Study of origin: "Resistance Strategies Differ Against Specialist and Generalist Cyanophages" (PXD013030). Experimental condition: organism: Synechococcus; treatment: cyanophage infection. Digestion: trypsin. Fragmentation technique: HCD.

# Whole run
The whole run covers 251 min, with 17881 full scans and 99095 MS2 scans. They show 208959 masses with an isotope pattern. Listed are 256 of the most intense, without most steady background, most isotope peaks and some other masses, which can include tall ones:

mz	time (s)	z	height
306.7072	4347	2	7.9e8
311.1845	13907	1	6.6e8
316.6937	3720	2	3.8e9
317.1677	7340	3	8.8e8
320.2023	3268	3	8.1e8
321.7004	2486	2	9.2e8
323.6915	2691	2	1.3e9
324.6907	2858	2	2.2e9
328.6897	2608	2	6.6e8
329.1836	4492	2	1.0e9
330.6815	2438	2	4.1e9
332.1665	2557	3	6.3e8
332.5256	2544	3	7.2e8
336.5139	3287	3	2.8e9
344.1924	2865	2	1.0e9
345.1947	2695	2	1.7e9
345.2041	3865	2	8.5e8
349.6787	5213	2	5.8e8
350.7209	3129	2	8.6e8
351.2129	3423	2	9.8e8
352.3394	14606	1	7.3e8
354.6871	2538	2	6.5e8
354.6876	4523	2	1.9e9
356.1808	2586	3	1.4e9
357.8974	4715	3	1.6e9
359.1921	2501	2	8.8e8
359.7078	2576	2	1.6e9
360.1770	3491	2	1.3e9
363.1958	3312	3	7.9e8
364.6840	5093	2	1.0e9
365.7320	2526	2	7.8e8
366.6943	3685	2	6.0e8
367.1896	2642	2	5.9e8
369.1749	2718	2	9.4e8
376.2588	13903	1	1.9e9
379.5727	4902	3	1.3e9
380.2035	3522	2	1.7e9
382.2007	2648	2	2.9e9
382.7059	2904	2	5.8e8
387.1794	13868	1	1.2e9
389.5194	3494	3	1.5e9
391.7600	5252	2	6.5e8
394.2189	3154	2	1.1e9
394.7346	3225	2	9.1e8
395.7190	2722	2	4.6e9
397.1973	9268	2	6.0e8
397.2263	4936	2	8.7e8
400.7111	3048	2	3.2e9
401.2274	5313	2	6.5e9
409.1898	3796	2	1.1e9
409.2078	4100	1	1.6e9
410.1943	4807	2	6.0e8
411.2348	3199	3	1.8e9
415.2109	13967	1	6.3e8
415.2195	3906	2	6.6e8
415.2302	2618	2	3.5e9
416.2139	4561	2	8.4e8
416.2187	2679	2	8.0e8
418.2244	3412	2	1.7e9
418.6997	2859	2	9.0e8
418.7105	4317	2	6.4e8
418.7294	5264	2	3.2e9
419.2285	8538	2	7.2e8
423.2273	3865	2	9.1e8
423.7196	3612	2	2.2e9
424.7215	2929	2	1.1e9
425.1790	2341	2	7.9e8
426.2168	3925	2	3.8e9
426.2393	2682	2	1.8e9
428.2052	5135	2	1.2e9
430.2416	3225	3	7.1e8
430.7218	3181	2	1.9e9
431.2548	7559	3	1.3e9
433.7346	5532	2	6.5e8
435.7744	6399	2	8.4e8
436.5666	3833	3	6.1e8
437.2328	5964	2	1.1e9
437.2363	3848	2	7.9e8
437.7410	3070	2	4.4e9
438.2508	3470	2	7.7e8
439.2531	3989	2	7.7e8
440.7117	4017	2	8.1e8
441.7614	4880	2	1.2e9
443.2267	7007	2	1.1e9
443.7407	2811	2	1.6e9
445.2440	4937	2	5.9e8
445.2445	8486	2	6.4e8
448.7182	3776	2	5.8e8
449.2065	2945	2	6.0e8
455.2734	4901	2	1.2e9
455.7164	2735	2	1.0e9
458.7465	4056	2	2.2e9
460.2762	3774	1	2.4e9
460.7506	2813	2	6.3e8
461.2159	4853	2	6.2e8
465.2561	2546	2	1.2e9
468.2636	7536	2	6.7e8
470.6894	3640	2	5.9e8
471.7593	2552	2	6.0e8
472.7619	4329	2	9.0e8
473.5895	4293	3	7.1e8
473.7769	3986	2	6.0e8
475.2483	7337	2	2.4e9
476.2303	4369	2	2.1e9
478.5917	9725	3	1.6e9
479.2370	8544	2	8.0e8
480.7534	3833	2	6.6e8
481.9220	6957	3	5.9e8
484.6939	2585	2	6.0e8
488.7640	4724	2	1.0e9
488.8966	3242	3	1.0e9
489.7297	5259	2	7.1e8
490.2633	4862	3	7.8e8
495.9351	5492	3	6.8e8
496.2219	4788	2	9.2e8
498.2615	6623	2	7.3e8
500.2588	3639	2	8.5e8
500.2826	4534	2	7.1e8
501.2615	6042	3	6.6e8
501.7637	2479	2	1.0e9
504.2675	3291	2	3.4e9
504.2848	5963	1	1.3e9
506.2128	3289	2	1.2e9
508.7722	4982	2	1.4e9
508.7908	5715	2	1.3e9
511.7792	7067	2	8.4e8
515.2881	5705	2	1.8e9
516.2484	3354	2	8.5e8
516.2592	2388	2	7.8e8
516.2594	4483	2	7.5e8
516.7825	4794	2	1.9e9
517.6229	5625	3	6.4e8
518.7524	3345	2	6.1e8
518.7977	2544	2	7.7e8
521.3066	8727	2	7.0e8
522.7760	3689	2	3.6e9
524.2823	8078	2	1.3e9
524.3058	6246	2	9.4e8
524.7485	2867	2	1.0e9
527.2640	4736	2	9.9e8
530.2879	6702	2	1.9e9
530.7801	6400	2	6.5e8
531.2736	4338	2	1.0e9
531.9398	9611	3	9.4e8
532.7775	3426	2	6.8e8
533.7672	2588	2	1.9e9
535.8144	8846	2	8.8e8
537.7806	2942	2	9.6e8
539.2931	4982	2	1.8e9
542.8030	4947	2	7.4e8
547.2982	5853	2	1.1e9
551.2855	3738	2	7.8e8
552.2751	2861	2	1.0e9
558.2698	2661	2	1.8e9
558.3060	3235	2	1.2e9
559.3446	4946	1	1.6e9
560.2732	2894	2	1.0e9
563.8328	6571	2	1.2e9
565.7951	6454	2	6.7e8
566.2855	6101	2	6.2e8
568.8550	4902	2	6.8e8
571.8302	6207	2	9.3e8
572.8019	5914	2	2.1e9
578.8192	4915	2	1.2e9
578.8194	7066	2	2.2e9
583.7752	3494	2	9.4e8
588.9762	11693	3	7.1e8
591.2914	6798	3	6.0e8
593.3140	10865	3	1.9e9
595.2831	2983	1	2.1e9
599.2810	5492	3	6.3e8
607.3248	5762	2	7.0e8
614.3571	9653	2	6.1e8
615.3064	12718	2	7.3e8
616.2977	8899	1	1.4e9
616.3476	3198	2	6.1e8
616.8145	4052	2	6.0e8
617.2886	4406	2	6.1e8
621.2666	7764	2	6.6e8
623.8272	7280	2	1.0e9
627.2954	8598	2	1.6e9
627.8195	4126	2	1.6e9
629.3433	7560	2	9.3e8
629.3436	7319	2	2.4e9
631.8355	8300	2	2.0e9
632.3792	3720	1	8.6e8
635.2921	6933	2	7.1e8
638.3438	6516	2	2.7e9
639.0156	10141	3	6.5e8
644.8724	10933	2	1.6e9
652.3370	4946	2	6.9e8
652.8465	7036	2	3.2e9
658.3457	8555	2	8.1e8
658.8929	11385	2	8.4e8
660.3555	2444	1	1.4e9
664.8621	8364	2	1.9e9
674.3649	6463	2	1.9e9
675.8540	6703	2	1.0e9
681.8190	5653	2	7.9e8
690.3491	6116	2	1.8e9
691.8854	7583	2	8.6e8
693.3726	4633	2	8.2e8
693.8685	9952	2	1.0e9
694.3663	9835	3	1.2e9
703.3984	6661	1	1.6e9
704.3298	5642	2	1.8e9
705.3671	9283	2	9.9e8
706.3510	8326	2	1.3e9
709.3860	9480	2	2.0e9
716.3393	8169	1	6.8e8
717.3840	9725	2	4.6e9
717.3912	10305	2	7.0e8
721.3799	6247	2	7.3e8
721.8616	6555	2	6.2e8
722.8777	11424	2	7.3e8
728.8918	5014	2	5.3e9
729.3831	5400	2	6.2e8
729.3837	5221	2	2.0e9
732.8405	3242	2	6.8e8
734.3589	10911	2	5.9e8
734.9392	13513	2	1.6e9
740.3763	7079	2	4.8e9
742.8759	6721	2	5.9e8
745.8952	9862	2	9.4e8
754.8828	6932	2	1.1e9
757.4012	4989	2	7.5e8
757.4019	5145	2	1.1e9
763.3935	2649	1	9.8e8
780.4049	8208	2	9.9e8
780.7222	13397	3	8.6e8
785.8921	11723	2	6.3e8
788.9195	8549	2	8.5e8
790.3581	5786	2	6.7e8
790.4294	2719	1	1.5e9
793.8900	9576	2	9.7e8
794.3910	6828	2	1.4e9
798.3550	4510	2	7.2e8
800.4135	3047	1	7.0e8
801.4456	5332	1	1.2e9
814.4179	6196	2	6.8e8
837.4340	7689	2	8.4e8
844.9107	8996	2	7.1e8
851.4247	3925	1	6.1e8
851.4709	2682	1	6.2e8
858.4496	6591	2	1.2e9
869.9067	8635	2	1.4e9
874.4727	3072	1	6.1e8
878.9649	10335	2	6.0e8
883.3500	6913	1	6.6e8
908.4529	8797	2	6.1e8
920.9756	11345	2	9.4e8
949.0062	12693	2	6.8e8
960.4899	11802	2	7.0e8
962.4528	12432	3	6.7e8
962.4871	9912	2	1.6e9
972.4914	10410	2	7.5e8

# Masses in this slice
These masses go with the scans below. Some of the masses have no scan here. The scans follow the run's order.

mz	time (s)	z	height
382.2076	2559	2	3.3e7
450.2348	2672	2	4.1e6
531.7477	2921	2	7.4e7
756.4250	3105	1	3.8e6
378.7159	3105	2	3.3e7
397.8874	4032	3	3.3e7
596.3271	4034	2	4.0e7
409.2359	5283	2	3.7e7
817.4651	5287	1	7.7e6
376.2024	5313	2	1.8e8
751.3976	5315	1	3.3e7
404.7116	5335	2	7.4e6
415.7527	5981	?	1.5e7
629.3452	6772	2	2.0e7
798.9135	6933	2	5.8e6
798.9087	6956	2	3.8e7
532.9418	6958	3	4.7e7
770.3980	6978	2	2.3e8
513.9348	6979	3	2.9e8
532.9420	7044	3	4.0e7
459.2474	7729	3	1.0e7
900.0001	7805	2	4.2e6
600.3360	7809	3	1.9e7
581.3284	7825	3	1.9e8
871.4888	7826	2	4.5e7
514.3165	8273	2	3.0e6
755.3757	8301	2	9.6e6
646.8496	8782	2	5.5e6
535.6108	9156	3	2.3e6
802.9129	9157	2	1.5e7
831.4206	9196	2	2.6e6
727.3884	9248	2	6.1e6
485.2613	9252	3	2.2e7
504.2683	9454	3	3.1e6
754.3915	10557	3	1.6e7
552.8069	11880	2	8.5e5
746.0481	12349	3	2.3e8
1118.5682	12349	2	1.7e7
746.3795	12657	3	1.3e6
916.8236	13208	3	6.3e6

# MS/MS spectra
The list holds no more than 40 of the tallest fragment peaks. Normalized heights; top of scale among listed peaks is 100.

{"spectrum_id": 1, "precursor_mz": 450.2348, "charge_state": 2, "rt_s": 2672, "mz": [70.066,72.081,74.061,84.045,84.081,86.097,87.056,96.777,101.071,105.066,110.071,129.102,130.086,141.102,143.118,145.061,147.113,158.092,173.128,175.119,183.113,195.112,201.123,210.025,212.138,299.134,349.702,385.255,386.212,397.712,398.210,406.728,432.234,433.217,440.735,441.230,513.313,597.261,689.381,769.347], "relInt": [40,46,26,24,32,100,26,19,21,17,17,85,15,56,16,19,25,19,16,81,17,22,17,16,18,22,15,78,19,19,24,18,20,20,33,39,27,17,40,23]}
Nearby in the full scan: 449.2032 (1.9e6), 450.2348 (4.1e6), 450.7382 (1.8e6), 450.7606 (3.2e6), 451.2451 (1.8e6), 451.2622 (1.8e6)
Likeliest peptide: SGNQQPLR
Confidence: 0.90
Close rivals: none
Fragment matches:
ion	m/z
y1	175.119
y3	385.255
y4	513.313
b2	145.061
y1-NH3	158.092
y7-NH3²⁺	398.210
prec-H2O²⁺	441.230
imm(P)	70.066
imm(Q-NH3)	84.045
imm(L/I)	86.097
imm(N)	87.056
imm(Q)	101.071

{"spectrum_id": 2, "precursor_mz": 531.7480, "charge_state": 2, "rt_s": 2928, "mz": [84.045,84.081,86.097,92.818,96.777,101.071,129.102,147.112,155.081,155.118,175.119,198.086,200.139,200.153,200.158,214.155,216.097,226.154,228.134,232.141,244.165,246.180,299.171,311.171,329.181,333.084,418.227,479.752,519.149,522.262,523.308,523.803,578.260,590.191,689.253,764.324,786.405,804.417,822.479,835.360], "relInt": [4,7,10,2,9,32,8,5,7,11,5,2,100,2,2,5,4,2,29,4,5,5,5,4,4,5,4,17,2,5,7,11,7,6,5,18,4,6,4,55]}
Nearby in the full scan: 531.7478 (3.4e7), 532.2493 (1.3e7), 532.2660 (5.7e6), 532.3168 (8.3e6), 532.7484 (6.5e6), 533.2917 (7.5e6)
Likeliest peptide: (cam)-AVAGEC(cam)GDVK
Confidence: 0.70
Close rivals: none
Fragment matches:
ion	m/z
y1	147.112
y2	246.180
y4	418.227
y5	578.260
y7	764.324
y8	835.360
b2	228.134
b3	299.171
y1-H2O	129.102
a1	101.071
a2	200.139
C(cam)GD internal	333.084
imm(E-H2O)	84.045
imm(K-NH3)	84.081

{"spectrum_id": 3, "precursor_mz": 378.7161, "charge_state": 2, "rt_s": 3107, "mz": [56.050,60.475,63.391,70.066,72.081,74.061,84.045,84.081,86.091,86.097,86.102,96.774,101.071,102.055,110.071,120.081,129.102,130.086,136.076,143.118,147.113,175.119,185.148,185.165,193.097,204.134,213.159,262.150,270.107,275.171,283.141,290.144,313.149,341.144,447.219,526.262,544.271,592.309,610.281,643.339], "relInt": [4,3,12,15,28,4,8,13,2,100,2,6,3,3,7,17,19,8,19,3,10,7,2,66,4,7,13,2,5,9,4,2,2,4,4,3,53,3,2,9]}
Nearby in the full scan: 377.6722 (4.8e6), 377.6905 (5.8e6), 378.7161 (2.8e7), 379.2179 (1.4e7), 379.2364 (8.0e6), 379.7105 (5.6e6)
Likeliest peptide: LVGPDAGK
Confidence: 0.98
Close rivals: none
Fragment matches:
ion	m/z
y1	147.113
y2	204.134
y3	275.171
y6	544.271
y7	643.339
b2	213.159
y1-H2O	129.102
y1-NH3	130.086
y6-H2O	526.262
b7-H2O	592.309
a2	185.165
GPD internal	270.107
GPDA internal	341.144
imm(P)	70.066
imm(V)	72.081
imm(K-NH3)	84.081
imm(L/I)	86.097

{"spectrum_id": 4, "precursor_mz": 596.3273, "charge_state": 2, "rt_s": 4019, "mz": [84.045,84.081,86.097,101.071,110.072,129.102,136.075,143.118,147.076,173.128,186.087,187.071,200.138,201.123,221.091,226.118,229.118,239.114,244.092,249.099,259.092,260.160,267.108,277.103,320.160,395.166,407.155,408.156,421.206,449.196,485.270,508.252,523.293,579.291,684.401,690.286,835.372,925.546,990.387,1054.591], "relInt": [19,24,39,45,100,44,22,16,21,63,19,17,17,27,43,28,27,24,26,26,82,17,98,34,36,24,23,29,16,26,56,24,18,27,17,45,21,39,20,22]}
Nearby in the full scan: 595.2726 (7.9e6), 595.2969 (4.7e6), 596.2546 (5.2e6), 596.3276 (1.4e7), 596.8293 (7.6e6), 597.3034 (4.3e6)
Likeliest peptide: HEGAIAKPQLQ
Confidence: 0.99
Close rivals: none
Fragment matches:
ion	m/z
y1	147.076
y2	260.160
y4	485.270
y6	684.401
y9	925.546
y10	1054.591
b2	267.108
b4	395.166
b5	508.252
b6	579.291
b10²⁺	523.293
b2-H2O	249.099
a2	239.114
EG internal	187.071
AK internal	200.138
PQ internal	226.118
imm(E-H2O)	84.045
imm(K-NH3)	84.081
imm(L/I)	86.097
imm(Q)	101.071
imm(H)	110.072

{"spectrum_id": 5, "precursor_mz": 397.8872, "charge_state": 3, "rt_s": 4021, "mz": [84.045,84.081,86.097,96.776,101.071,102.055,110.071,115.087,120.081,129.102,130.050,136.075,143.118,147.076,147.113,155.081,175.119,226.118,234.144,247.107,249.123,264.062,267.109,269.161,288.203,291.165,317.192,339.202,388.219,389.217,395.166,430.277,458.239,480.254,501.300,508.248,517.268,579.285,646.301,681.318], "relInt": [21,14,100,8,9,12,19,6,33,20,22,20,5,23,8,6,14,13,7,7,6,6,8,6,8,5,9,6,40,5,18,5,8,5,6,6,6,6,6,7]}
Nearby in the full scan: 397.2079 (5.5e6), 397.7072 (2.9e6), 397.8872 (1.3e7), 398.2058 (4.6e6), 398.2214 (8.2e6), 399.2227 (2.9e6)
Same neutral mass as scan 4, at another charge and at about the same time. Shared peaks include scan 4's b2, b4, b5, b6 and y1.
Likeliest peptide: HEGAIAKPQLQ
Confidence: 0.99
Close rivals: none
Fragment matches:
ion	m/z
y1	147.076
y3	388.219
b2	267.109
b4	395.166
b5	508.248
b6	579.285
y1-NH3	130.050
b9-NH3²⁺	458.239
a5	480.254
PQ internal	226.118
PQL internal	339.202
imm(E-H2O)	84.045
imm(K-NH3)	84.081
imm(L/I)	86.097
imm(Q)	101.071
imm(E)	102.055
imm(H)	110.071

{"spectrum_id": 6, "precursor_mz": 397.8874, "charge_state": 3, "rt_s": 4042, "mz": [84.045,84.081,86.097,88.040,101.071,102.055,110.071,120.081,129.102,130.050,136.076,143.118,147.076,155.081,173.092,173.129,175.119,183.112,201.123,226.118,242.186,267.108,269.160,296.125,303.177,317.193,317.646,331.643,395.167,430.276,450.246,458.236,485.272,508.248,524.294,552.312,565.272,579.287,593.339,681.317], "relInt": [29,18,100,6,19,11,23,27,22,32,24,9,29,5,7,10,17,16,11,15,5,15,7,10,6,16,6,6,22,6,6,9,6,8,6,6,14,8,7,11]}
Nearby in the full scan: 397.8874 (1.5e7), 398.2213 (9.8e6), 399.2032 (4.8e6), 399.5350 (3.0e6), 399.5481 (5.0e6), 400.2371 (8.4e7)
Same neutral mass as scan 4, at another charge and at about the same time. Recurring here: scan 4's b2, b4, b5, b6, y1 and y4.
Likeliest peptide: HEGAIAKPQLQ
Confidence: 0.99
Close rivals: none
Fragment matches:
ion	m/z
y1	147.076
y4	485.272
b2	267.108
b4	395.167
b5	508.248
b6	579.287
y1-NH3	130.050
b9-NH3²⁺	458.236
PQ internal	226.118
imm(E-H2O)	84.045
imm(K-NH3)	84.081
imm(L/I)	86.097
imm(Q)	101.071
imm(E)	102.055
imm(H)	110.071

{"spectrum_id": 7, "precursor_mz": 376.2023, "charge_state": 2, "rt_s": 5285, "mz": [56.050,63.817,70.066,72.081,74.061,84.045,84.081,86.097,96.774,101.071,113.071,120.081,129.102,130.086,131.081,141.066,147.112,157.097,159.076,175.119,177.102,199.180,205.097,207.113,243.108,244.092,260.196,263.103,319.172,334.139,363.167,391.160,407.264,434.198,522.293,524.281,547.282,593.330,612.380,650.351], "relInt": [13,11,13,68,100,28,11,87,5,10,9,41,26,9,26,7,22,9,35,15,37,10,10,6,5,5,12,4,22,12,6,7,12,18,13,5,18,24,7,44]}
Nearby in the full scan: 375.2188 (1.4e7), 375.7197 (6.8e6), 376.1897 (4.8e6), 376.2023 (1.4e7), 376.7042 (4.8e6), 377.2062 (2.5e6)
Likeliest peptide: TGADFLK
Confidence: 0.99
Close rivals: none
Fragment matches:
ion	m/z
y1	147.112
y2	260.196
y3	407.264
y4	522.293
y5	593.330
y6	650.351
b2	159.076
y1-H2O	129.102
y1-NH3	130.086
b2-H2O	141.066
a1	74.061
a2	131.081
GAD internal	244.092
DF internal	263.103
ADF internal	334.139
GADF internal	391.160
imm(K-NH3)	84.081
imm(L/I)	86.097
imm(F)	120.081

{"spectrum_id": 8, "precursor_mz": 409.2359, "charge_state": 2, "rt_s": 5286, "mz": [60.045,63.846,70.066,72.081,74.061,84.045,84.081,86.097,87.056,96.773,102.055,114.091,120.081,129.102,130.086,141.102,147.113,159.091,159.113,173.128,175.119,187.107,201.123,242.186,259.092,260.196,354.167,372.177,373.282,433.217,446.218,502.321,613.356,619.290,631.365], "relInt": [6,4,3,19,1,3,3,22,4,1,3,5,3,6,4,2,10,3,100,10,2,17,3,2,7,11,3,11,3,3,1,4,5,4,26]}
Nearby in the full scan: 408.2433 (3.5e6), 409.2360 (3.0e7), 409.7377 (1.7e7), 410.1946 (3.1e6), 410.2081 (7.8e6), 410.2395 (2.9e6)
Likeliest peptide: ISDEILK
Confidence: 0.90
Close rivals: none
Fragment matches:
ion	m/z
y1	147.113
y2	260.196
y3	373.282
y4	502.321
b2	201.123
y1-H2O	129.102
y1-NH3	130.086
y2-H2O	242.186
a2	173.128
imm(S)	60.045
imm(E-H2O)	84.045
imm(K-NH3)	84.081
imm(L/I)	86.097
imm(E)	102.055

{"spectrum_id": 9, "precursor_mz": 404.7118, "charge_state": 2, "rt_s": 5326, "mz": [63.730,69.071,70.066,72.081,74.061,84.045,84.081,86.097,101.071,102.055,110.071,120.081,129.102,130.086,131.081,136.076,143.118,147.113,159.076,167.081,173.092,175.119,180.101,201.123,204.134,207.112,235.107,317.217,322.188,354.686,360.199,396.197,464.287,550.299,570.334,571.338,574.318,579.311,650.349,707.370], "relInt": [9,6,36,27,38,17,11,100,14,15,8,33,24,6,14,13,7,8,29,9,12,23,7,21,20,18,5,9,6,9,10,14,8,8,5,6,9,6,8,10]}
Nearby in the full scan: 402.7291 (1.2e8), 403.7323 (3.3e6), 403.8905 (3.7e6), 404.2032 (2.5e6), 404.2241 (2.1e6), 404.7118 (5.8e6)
Likeliest peptide: no peptide assigned

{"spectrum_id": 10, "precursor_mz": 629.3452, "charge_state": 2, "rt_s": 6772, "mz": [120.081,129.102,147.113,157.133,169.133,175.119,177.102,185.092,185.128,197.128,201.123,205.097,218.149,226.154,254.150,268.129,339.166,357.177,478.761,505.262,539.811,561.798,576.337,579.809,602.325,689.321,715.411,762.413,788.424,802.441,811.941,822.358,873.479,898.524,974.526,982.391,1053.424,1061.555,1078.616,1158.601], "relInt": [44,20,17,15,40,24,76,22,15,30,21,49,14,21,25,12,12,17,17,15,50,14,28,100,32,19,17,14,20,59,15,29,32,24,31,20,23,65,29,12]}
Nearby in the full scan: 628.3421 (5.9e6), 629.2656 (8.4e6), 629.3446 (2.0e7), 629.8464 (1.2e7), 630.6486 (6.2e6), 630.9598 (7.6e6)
Likeliest peptide: VPSTASIEQVAR
Confidence: 0.99
Close rivals: none
Fragment matches:
ion	m/z
y1	175.119
y5	602.325
y6	715.411
y7	802.441
y8	873.479
y9	974.526
y10	1061.555
y11	1158.601
y11²⁺	579.809
b2	197.128
y9-H2O²⁺	478.761
a2	169.133
PS internal	185.092
SI internal	201.123
EQV-H2O internal	339.166
EQV internal	357.177

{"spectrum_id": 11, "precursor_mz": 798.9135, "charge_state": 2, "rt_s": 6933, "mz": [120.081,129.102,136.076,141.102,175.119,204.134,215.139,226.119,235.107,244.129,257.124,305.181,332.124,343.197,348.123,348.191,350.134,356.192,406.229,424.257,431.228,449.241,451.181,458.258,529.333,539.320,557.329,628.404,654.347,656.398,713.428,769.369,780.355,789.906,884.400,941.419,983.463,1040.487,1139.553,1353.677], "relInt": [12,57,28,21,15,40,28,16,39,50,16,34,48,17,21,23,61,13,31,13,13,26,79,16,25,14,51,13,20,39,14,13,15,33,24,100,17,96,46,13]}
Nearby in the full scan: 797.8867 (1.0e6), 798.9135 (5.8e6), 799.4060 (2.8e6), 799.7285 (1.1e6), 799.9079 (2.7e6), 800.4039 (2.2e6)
Likeliest peptide: unassigned

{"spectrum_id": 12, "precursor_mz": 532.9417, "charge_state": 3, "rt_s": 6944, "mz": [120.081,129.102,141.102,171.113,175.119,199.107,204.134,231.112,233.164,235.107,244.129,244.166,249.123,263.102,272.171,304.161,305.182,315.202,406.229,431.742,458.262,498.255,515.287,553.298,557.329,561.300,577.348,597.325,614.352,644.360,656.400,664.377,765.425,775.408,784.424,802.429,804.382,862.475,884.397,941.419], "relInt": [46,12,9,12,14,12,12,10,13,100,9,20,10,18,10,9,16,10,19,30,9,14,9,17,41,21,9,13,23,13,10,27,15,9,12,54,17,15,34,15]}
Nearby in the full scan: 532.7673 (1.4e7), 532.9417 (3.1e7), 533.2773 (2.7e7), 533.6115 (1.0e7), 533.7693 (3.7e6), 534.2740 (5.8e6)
Likeliest peptide: none found

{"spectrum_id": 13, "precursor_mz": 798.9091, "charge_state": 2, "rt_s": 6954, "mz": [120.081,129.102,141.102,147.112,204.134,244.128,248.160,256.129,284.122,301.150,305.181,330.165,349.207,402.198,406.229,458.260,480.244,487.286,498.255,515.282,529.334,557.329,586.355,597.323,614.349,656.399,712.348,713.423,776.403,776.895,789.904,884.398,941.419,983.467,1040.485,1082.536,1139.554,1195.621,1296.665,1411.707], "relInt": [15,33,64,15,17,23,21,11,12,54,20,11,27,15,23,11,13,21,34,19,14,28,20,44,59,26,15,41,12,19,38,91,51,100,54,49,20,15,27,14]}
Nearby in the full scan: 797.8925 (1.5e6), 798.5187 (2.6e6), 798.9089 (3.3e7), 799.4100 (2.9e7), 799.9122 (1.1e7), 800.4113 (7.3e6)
Likeliest peptide: (cam)-KDTLVVGDDTFTTK
Confidence: 0.70
Close rivals: none
Fragment matches:
ion	m/z
y1	147.112
y2	248.160
y3	349.207
y5	597.323
y6	712.348
y8	884.398
y9	983.467
y10	1082.536
y11	1195.621
y12	1296.665
b2	301.150
b3	402.198
b4	515.282
b5	614.349
b6	713.423
y1-H2O	129.102
b2-NH3	284.122
b4-NH3	498.255
a4	487.286
a5	586.355
prec-H2O²⁺	789.904
DTL internal	330.165
imm(F)	120.081

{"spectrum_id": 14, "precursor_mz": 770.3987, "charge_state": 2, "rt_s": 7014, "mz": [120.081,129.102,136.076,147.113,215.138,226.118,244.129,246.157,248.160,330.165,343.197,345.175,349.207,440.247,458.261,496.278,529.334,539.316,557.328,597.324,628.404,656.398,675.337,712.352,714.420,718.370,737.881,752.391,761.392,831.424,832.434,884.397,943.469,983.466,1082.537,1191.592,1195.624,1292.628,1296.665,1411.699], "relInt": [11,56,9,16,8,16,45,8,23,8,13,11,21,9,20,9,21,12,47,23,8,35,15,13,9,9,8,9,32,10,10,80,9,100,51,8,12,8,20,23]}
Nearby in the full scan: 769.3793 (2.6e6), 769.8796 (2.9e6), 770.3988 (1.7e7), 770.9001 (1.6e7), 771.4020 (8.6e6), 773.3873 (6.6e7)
Likeliest peptide: KDTLVVGDDTFTTK
Confidence: 0.99
Close rivals: none
Fragment matches:
ion	m/z
y1	147.113
y2	248.160
y3	349.207
y4	496.278
y5	597.324
y6	712.352
y8	884.397
y9	983.466
y10	1082.537
y11	1195.624
y12	1296.665
y13	1411.699
b2	244.129
b3	345.175
b4	458.261
b5	557.328
b6	656.398
b9	943.469
b11	1191.592
b12	1292.628
y1-H2O	129.102
b2-H2O	226.118
b4-H2O	440.247
b5-H2O	539.316
a5	529.334
a6	628.404
prec-H2O²⁺	761.392
TL internal	215.138
DTL internal	330.165
imm(F)	120.081

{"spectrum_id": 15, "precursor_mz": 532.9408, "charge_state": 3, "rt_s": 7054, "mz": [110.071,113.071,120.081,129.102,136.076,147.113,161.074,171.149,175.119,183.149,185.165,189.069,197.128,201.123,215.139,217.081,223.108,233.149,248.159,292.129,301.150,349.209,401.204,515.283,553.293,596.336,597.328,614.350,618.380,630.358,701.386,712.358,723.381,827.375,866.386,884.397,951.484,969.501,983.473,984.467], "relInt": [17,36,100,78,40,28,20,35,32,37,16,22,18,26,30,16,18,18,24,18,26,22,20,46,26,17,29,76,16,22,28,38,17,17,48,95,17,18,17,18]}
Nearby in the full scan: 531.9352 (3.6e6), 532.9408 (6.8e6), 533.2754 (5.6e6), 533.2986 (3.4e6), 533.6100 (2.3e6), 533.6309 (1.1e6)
Compared with scan 14, this peptide measures about 57.02 Da heavier. Shared peaks include scan 14's y1, y2, y3, y5, y6, y8 and y9. Shifted by that mass: scan 14's b2 to 301.150, b4 to 515.283, b5 to 614.350.
Likeliest peptide: (cam)-KDTLVVGDDTFTTK
Confidence: 0.60
Close rivals: KD(cam)TLVVGDDTFTTK (prob. 0.10); K(cam)DTLVVGDDTFTTK (prob. 0.05)
Fragment matches for the leading candidate:
ion	m/z
y1	147.113
y2	248.159
y3	349.209
y5	597.328
y6	712.358
y7	827.375
y8	884.397
y9	983.473
b2	301.150
b4	515.283
b5	614.350
y1-H2O	129.102
y8-H2O	866.386
b5-H2O	596.336
TL-H2O internal	197.128
TL internal	215.139
DT internal	217.081
imm(F)	120.081

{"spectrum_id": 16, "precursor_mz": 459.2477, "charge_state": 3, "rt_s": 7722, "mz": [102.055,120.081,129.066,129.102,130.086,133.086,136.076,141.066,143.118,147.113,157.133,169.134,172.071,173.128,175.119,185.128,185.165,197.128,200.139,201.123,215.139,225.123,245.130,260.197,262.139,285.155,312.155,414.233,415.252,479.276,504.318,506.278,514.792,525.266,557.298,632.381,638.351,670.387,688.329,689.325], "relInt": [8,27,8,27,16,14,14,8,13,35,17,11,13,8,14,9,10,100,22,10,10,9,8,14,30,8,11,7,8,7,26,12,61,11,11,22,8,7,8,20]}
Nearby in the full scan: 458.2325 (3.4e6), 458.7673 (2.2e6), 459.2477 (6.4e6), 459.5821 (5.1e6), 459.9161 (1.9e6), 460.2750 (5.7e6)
Likeliest peptide: ELALME(cam)QPFIK
Confidence: 0.15
Close rivals: (cam)-ELALMEQPFIK (prob. 0.10); ELALM(cam)EQPFIK (prob. 0.10)
Fragment matches for the leading candidate:
ion	m/z
y1	147.113
y2	260.197
y4	504.318
y5	632.381
y1-H2O	129.102
y1-NH3	130.086
b2-H2O	225.123
a1	102.055
a2	215.139
imm(F)	120.081

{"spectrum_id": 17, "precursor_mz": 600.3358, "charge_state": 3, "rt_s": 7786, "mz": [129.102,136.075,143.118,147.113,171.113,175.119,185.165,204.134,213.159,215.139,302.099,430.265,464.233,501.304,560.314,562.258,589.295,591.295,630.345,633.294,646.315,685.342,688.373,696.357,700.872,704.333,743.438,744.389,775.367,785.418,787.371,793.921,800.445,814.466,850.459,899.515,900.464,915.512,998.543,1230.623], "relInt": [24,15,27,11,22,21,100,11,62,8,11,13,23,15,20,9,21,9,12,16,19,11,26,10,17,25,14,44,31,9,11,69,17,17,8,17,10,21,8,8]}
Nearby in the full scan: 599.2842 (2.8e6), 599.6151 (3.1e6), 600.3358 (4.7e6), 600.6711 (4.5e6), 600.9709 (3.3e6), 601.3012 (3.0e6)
Likeliest peptide: VIVSGIDK(cam)ELVGNEAAK
Confidence: 0.40
Close rivals: VIVSGIDKE(cam)LVGNEAAK (prob. 0.15); VIVSGID(cam)KELVGNEAAK (prob. 0.15)
Fragment matches for the leading candidate:
ion	m/z
y1	147.113
y6	589.295
y11	1230.623
y13²⁺	700.872
y14²⁺	744.389
y15²⁺	793.921
y16²⁺	850.459
b2	213.159
b9	998.543
y1-H2O	129.102
y15-NH3²⁺	785.418
a2	185.165
GI-CO internal	143.118
GI internal	171.113

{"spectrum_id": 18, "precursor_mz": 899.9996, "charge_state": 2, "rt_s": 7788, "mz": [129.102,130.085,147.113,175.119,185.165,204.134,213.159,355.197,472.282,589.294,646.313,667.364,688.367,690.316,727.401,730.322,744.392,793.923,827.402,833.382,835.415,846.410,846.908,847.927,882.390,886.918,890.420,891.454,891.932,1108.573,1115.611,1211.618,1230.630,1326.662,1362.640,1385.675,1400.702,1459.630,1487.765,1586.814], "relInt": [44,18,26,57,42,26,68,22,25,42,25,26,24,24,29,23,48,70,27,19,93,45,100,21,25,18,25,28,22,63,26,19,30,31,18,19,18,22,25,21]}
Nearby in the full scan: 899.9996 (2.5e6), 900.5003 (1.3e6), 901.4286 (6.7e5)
Likeliest peptide: VIVSGIDK(cam)ELVGNEAAK
Confidence: 0.30
Close rivals: VIVSGIDKE(cam)LVGNEAAK (prob. 0.10)
Fragment matches for the leading candidate:
ion	m/z
y1	147.113
y6	589.294
y7	688.367
y10	1115.611
y11	1230.630
y14	1487.765
y14²⁺	744.392
y15²⁺	793.923
b2	213.159
y1-H2O	129.102
y1-NH3	130.085
a2	185.165

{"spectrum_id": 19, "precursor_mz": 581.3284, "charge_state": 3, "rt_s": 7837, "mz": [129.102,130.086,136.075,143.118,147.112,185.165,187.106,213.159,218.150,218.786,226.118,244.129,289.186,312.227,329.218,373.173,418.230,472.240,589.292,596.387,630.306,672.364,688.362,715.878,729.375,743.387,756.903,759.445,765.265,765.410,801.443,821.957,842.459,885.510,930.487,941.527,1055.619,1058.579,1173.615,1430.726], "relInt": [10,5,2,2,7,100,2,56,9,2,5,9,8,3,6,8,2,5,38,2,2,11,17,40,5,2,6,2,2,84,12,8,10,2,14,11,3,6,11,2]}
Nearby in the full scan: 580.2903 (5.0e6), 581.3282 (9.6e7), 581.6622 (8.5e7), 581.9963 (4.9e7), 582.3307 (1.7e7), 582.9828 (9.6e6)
Likeliest peptide: VIVSGIDKELVGNEAAK
Confidence: 0.99
Close rivals: none
Fragment matches:
ion	m/z
y1	147.112
y2	218.150
y3	289.186
y4	418.230
y6	589.292
y7	688.362
y8	801.443
y9	930.487
y10	1058.579
y11	1173.615
y13²⁺	672.364
y14²⁺	715.878
y15²⁺	765.410
y16²⁺	821.957
b2	213.159
b3	312.227
b9	941.527
y1-H2O	129.102
y1-NH3	130.086
y15-NH3²⁺	756.903
a2	185.165
VS internal	187.106
DK internal	244.129
DKE internal	373.173

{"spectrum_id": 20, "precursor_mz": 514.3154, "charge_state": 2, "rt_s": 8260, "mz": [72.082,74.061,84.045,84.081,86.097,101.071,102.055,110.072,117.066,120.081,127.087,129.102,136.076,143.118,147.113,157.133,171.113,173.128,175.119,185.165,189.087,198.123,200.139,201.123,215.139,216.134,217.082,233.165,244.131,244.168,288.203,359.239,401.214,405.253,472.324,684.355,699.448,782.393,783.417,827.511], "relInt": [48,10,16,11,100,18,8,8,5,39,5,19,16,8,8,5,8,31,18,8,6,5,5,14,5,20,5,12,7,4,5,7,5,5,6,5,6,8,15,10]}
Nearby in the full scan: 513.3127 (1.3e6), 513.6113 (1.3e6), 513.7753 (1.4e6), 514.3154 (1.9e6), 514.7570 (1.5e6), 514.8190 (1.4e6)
Likeliest peptide: KDQLAIALR
Confidence: 0.75
Close rivals: TVQNLIALR (prob. 0.05)
Fragment matches for the leading candidate:
ion	m/z
y1	175.119
y2	288.203
y3	359.239
y4	472.324
b2	244.131
a2	216.134
imm(Q-NH3)	84.045
imm(K-NH3)	84.081
imm(L/I)	86.097
imm(Q)	101.071

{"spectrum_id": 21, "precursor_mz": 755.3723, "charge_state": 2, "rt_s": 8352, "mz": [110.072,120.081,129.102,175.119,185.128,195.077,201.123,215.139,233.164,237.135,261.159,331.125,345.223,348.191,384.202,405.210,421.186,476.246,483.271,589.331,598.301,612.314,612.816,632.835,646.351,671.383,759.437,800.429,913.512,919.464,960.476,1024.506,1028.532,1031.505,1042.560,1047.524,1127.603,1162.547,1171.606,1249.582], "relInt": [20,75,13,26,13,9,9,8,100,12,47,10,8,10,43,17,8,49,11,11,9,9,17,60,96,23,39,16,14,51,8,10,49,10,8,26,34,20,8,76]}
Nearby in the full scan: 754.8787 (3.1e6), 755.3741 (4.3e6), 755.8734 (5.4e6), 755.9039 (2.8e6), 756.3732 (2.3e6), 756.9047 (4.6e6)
Likeliest peptide: FLSDQC(cam)IGIATER
Confidence: 0.99
Close rivals: none
Fragment matches:
ion	m/z
y1	175.119
y3	405.210
y4	476.246
y5	589.331
y6	646.351
y7	759.437
y8	919.464
y9	1047.524
y10	1162.547
y11	1249.582
b2	261.159
b3	348.191
a2	233.164
IA internal	185.128
LS internal	201.123
SDQ internal	331.125
imm(F)	120.081

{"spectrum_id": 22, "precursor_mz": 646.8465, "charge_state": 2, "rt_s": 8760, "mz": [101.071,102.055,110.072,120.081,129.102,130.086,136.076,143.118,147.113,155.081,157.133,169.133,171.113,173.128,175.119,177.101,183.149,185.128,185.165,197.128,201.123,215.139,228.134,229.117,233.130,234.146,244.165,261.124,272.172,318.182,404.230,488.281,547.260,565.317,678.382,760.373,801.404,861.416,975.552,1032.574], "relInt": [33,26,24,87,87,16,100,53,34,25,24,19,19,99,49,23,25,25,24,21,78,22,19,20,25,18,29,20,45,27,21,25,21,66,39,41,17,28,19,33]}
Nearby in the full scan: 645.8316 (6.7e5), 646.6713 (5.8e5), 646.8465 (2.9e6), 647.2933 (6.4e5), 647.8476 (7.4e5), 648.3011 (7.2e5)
Likeliest peptide: YPGPSLPIYASK
Confidence: 0.99
Close rivals: none
Fragment matches:
ion	m/z
y1	147.113
y2	234.146
y6	678.382
y9	975.552
y9²⁺	488.281
y10	1032.574
y11²⁺	565.317
b2	261.124
y1-H2O	129.102
y1-NH3	130.086
a2	233.130
imm(Y)	136.076

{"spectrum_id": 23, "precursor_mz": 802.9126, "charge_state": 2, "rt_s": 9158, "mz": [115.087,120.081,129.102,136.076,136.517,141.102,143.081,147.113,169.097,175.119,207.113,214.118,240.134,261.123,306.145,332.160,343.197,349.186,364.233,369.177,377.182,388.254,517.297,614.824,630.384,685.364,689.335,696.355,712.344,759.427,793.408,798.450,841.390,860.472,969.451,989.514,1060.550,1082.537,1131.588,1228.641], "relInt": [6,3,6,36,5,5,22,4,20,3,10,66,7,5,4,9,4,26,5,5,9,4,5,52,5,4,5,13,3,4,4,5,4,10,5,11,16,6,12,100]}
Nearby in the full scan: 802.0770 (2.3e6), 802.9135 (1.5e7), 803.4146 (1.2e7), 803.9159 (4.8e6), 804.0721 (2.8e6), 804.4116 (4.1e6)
Likeliest peptide: AAAYPAAETELEQLK
Confidence: 0.99
Close rivals: none
Fragment matches:
ion	m/z
y1	147.113
y3	388.254
y4	517.297
y5	630.384
y6	759.427
y7	860.472
y8	989.514
y9	1060.550
y10	1131.588
y11	1228.641
y11²⁺	614.824
y12²⁺	696.355
b2	143.081
b3	214.118
b4	377.182
y1-H2O	129.102
a2	115.087
a4	349.186
PA-CO internal	141.102
PA internal	169.097
PAA internal	240.134
YP internal	261.123
AAY internal	306.145
AYP internal	332.160
PAAE internal	369.177
imm(Y)	136.076

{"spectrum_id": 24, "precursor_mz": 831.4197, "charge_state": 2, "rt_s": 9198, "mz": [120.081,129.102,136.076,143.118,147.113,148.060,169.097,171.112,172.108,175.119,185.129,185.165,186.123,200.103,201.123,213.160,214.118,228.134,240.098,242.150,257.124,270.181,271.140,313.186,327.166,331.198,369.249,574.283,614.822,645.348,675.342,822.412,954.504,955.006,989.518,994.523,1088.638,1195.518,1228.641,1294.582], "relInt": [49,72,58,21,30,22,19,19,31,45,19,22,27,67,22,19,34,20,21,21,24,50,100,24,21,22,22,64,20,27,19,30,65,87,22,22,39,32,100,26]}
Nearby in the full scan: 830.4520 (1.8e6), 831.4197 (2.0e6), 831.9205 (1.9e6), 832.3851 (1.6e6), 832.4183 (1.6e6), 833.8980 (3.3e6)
Likeliest peptide: (cam)-AAAYPAAETELEQLK
Confidence: 0.35
Close rivals: none
Fragment matches:
ion	m/z
y1	147.113
y8	989.518
y11	1228.641
y11²⁺	614.822
b2	200.103
b3	271.140
y1-H2O	129.102
a2	172.108
prec-H2O²⁺	822.412
imm(Y)	136.076

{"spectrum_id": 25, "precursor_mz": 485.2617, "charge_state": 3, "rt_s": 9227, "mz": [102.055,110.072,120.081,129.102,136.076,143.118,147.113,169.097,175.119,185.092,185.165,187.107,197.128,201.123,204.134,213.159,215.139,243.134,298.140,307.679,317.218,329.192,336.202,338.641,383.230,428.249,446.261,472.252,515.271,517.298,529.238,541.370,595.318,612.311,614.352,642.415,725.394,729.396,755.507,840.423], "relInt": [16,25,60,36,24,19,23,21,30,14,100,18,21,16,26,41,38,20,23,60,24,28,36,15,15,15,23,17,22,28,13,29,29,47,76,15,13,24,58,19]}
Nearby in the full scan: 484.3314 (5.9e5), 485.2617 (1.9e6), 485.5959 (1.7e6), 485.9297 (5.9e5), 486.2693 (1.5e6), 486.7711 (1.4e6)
Likeliest peptide: VVHFEIDPAEIGK
Confidence: 0.99
Close rivals: none
Fragment matches:
ion	m/z
y1	147.113
y2	204.134
y3	317.218
y4	446.261
y5	517.298
y6	614.352
y6²⁺	307.679
b3	336.202
b5	612.311
b6	725.394
b7	840.423
y1-H2O	129.102
y2-NH3	187.107
y4-H2O	428.249
PA internal	169.097
EI-CO internal	215.139
EI internal	243.134
PAE internal	298.140
imm(E)	102.055
imm(H)	110.072
imm(F)	120.081

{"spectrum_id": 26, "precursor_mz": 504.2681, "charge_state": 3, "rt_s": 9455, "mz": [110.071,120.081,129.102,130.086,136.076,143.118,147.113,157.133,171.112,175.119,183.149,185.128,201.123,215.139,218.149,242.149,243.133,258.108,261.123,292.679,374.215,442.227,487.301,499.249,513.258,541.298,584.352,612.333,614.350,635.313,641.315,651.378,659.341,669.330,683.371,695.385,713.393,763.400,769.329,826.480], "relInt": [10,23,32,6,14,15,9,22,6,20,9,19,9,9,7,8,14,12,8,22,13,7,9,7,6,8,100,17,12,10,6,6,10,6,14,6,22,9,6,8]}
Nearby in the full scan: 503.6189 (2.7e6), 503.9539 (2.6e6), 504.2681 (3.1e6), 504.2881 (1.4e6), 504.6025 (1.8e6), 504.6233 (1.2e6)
Likeliest peptide: IQVGDKMAGRHGNK
Confidence: 0.20
Close rivals: (cam)-VVHFEIDPAEIGK (prob. 0.20); VVH(cam)FEIDPAEIGK (prob. 0.15)
Fragment matches for the leading candidate:
ion	m/z
y1	147.113
b2	242.149
b5	513.258
y1-H2O	129.102
y1-NH3	130.086
b9-NH3²⁺	442.227
imm(H)	110.071

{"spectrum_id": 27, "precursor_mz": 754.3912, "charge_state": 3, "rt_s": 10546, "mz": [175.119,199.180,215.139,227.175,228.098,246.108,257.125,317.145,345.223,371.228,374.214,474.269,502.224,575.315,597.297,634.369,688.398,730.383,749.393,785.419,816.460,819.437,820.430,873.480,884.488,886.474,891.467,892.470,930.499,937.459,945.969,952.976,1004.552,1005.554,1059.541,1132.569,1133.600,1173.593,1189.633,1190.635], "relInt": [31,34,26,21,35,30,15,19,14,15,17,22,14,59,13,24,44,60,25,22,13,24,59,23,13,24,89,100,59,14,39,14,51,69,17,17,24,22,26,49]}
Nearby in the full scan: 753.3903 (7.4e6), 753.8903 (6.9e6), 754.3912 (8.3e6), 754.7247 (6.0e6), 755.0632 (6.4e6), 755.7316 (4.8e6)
Likeliest peptide: LIGSPPGYVGFNEGGQLTEAVR
Confidence: 0.99
Close rivals: none
Fragment matches:
ion	m/z
y1	175.119
y3	345.223
y4	474.269
y5	575.315
y6	688.398
y7	816.460
y8	873.480
y9	930.499
y10	1059.541
y11	1173.593
y18²⁺	945.969
b2	227.175
b4	371.228
b8	785.419
b9	884.488
y18-NH3²⁺	937.459
a2	199.180

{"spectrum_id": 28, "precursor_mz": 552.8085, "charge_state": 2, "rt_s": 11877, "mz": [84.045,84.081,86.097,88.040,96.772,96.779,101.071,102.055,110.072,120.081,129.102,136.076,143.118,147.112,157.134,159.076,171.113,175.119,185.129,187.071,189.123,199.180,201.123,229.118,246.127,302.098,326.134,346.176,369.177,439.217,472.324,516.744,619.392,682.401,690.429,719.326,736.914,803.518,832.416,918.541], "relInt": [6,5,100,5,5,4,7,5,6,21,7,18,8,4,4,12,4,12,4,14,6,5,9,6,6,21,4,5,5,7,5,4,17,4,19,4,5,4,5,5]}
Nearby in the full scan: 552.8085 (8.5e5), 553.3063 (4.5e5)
Likeliest peptide: DADLAFALLR
Confidence: 0.99
Close rivals: none
Fragment matches:
ion	m/z
y1	175.119
y4	472.324
y5	619.392
y6	690.429
y7	803.518
y8	918.541
b2	187.071
b3	302.098
a1	88.040
a2	159.076
LA-CO internal	157.134
LA internal	185.129
DL-CO internal	201.123
DL internal	229.118
imm(L/I)	86.097
imm(F)	120.081

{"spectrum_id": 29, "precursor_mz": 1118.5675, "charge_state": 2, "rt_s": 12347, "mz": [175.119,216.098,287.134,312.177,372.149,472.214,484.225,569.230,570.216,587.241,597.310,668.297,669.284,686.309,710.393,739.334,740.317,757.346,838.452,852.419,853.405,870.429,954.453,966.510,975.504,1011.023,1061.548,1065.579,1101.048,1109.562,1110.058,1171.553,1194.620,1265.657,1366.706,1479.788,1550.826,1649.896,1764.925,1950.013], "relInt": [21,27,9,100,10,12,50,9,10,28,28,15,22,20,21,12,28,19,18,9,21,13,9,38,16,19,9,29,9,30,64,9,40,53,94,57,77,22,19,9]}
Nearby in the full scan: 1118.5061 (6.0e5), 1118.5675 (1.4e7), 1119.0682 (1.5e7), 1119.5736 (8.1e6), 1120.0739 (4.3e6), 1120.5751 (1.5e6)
Likeliest peptide: NTAGQDVALTAEVQQLLGDHR
Confidence: 0.99
Close rivals: none
Fragment matches:
ion	m/z
y1	175.119
y2	312.177
y4	484.225
y5	597.310
y6	710.393
y7	838.452
y8	966.510
y9	1065.579
y10	1194.620
y11	1265.657
y12	1366.706
y13	1479.788
y14	1550.826
y15	1649.896
y16	1764.925
y18	1950.013
y18²⁺	975.504
y19²⁺	1011.023
y20²⁺	1061.548
b2	216.098
b3	287.134
b5	472.214
b6	587.241
b7	686.309
b8	757.346
b9	870.429
b12	1171.553
b6-H2O	569.230
b6-NH3	570.216
b7-H2O	668.297
b7-NH3	669.284
b8-H2O	739.334
b8-NH3	740.317
b9-H2O	852.419
b9-NH3	853.405
b10-NH3	954.453
prec-H2O²⁺	1109.562
prec-NH3²⁺	1110.058
AGQD internal	372.149

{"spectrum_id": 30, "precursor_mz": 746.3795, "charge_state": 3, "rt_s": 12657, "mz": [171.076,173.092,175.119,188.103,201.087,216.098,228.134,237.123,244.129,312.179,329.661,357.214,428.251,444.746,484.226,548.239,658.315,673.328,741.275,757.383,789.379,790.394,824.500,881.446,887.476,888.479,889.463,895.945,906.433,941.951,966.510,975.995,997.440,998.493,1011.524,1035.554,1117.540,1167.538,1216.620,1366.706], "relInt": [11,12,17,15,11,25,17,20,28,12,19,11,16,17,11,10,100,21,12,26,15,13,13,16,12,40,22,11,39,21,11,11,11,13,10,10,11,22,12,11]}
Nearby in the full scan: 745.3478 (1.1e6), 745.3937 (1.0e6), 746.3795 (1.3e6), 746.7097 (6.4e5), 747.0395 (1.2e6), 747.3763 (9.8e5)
Compared with scan 29, the neutral mass is about 1.00 Da heavier. Shared peaks include scan 29's b2, y1, y2, y4, y8 and y12. Moved by the same mass, divided by the ion's charge: that scan's y18²⁺ to 975.995, y19²⁺ to 1011.524.
Likeliest peptide: NTAGQ(deam)DVALTAEVQQLLGDHR
Confidence: 0.75
Close rivals: none
Fragment matches:
ion	m/z
y1	175.119
y2	312.179
y4	484.226
y8	966.510
y12	1366.706
y18²⁺	975.995
y19²⁺	1011.524
b2	216.098
a2	188.103

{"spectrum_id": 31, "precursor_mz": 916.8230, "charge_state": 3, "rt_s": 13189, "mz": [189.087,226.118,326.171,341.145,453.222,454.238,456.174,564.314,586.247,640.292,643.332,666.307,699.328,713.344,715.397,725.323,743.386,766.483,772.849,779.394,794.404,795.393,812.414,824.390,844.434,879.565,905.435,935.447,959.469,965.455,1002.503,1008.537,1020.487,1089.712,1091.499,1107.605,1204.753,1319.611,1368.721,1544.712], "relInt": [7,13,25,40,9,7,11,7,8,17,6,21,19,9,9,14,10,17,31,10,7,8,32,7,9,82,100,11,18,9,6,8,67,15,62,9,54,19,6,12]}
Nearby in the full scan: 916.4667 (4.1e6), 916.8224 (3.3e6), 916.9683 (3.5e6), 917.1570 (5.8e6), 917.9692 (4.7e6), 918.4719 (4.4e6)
Likeliest peptide: KPVVQTLLPLDPQDIADPEDEIFR
Confidence: 0.90
Close rivals: none
Fragment matches:
ion	m/z
y4	564.314
y7	905.435
y7²⁺	453.222
y9	1091.499
y11	1319.611
y13	1544.712
y16²⁺	935.447
b7	766.483
b8	879.565
b10	1089.712
PQ internal	226.118
PLD internal	326.171
DPQ internal	341.145
DPQD internal	456.174
PQDIAD internal	640.292
PLDPQD internal	666.307

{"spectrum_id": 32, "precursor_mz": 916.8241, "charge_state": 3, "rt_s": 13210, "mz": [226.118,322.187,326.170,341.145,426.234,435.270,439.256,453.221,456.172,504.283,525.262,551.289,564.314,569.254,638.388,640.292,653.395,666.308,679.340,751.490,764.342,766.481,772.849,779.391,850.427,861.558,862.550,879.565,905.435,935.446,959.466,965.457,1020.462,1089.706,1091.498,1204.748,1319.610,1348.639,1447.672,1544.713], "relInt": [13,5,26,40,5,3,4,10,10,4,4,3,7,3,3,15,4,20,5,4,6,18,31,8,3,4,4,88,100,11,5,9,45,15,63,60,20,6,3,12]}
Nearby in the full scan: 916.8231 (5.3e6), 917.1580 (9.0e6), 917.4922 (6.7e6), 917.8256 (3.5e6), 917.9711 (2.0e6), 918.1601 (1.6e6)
The same precursor as scan 31 and at about the same time. The peaks in common include scan 31's b10, y4, y7, y7²⁺, y9, y11, y13 and y16²⁺.
Likeliest peptide: KPVVQTLLPLDPQDIADPEDEIFR
Confidence: 0.99
Close rivals: none
Fragment matches:
ion	m/z
y2	322.187
y3	435.270
y4	564.314
y5	679.340
y7	905.435
y7²⁺	453.221
y8	1020.462
y9	1091.498
y11	1319.610
y12	1447.672
y13	1544.713
y16²⁺	935.446
b6	653.395
b7	766.481
b8	879.565
b10	1089.706
b8-H2O	861.558
PQ internal	226.118
PLD internal	326.170
DPQ internal	341.145
LPLD internal	439.256
DPQD internal	456.172
PQDIA internal	525.262
PVVQTL internal	638.388
PQDIAD internal	640.292
PLDPQD internal	666.308

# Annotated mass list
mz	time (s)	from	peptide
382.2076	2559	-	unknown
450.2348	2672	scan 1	SGNQQPLR
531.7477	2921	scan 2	(cam)-AVAGEC(cam)GDVK (uncertain)
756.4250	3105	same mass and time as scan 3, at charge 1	LVGPDAGK
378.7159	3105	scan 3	LVGPDAGK
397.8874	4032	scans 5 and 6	HEGAIAKPQLQ
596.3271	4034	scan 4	HEGAIAKPQLQ
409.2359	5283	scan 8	ISDEILK
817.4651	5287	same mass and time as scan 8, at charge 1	ISDEILK
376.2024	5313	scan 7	TGADFLK
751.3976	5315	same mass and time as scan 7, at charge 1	TGADFLK
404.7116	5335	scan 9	unknown
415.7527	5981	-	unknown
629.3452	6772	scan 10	VPSTASIEQVAR
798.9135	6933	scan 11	unknown
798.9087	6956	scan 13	(cam)-KDTLVVGDDTFTTK (uncertain)
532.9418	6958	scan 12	unknown
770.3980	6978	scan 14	KDTLVVGDDTFTTK
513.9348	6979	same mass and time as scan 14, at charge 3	KDTLVVGDDTFTTK
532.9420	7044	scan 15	(cam)-KDTLVVGDDTFTTK (uncertain)
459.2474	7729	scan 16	ELALME(cam)QPFIK (only a guess)
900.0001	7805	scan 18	VIVSGIDK(cam)ELVGNEAAK (only a guess)
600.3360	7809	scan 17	VIVSGIDK(cam)ELVGNEAAK (only a guess)
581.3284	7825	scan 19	VIVSGIDKELVGNEAAK
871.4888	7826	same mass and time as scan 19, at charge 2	VIVSGIDKELVGNEAAK
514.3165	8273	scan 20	KDQLAIALR (uncertain)
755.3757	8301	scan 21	FLSDQC(cam)IGIATER
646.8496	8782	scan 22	YPGPSLPIYASK
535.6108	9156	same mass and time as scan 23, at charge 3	AAAYPAAETELEQLK
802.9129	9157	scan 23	AAAYPAAETELEQLK
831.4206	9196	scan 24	(cam)-AAAYPAAETELEQLK (only a guess)
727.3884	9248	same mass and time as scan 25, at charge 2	VVHFEIDPAEIGK
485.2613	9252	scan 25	VVHFEIDPAEIGK
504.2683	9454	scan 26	IQVGDKMAGRHGNK (only a guess)
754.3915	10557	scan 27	LIGSPPGYVGFNEGGQLTEAVR
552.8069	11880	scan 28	DADLAFALLR
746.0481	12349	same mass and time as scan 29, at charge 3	NTAGQDVALTAEVQQLLGDHR
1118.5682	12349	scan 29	NTAGQDVALTAEVQQLLGDHR
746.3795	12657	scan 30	NTAGQ(deam)DVALTAEVQQLLGDHR (uncertain)
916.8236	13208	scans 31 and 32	KPVVQTLLPLDPQDIADPEDEIFR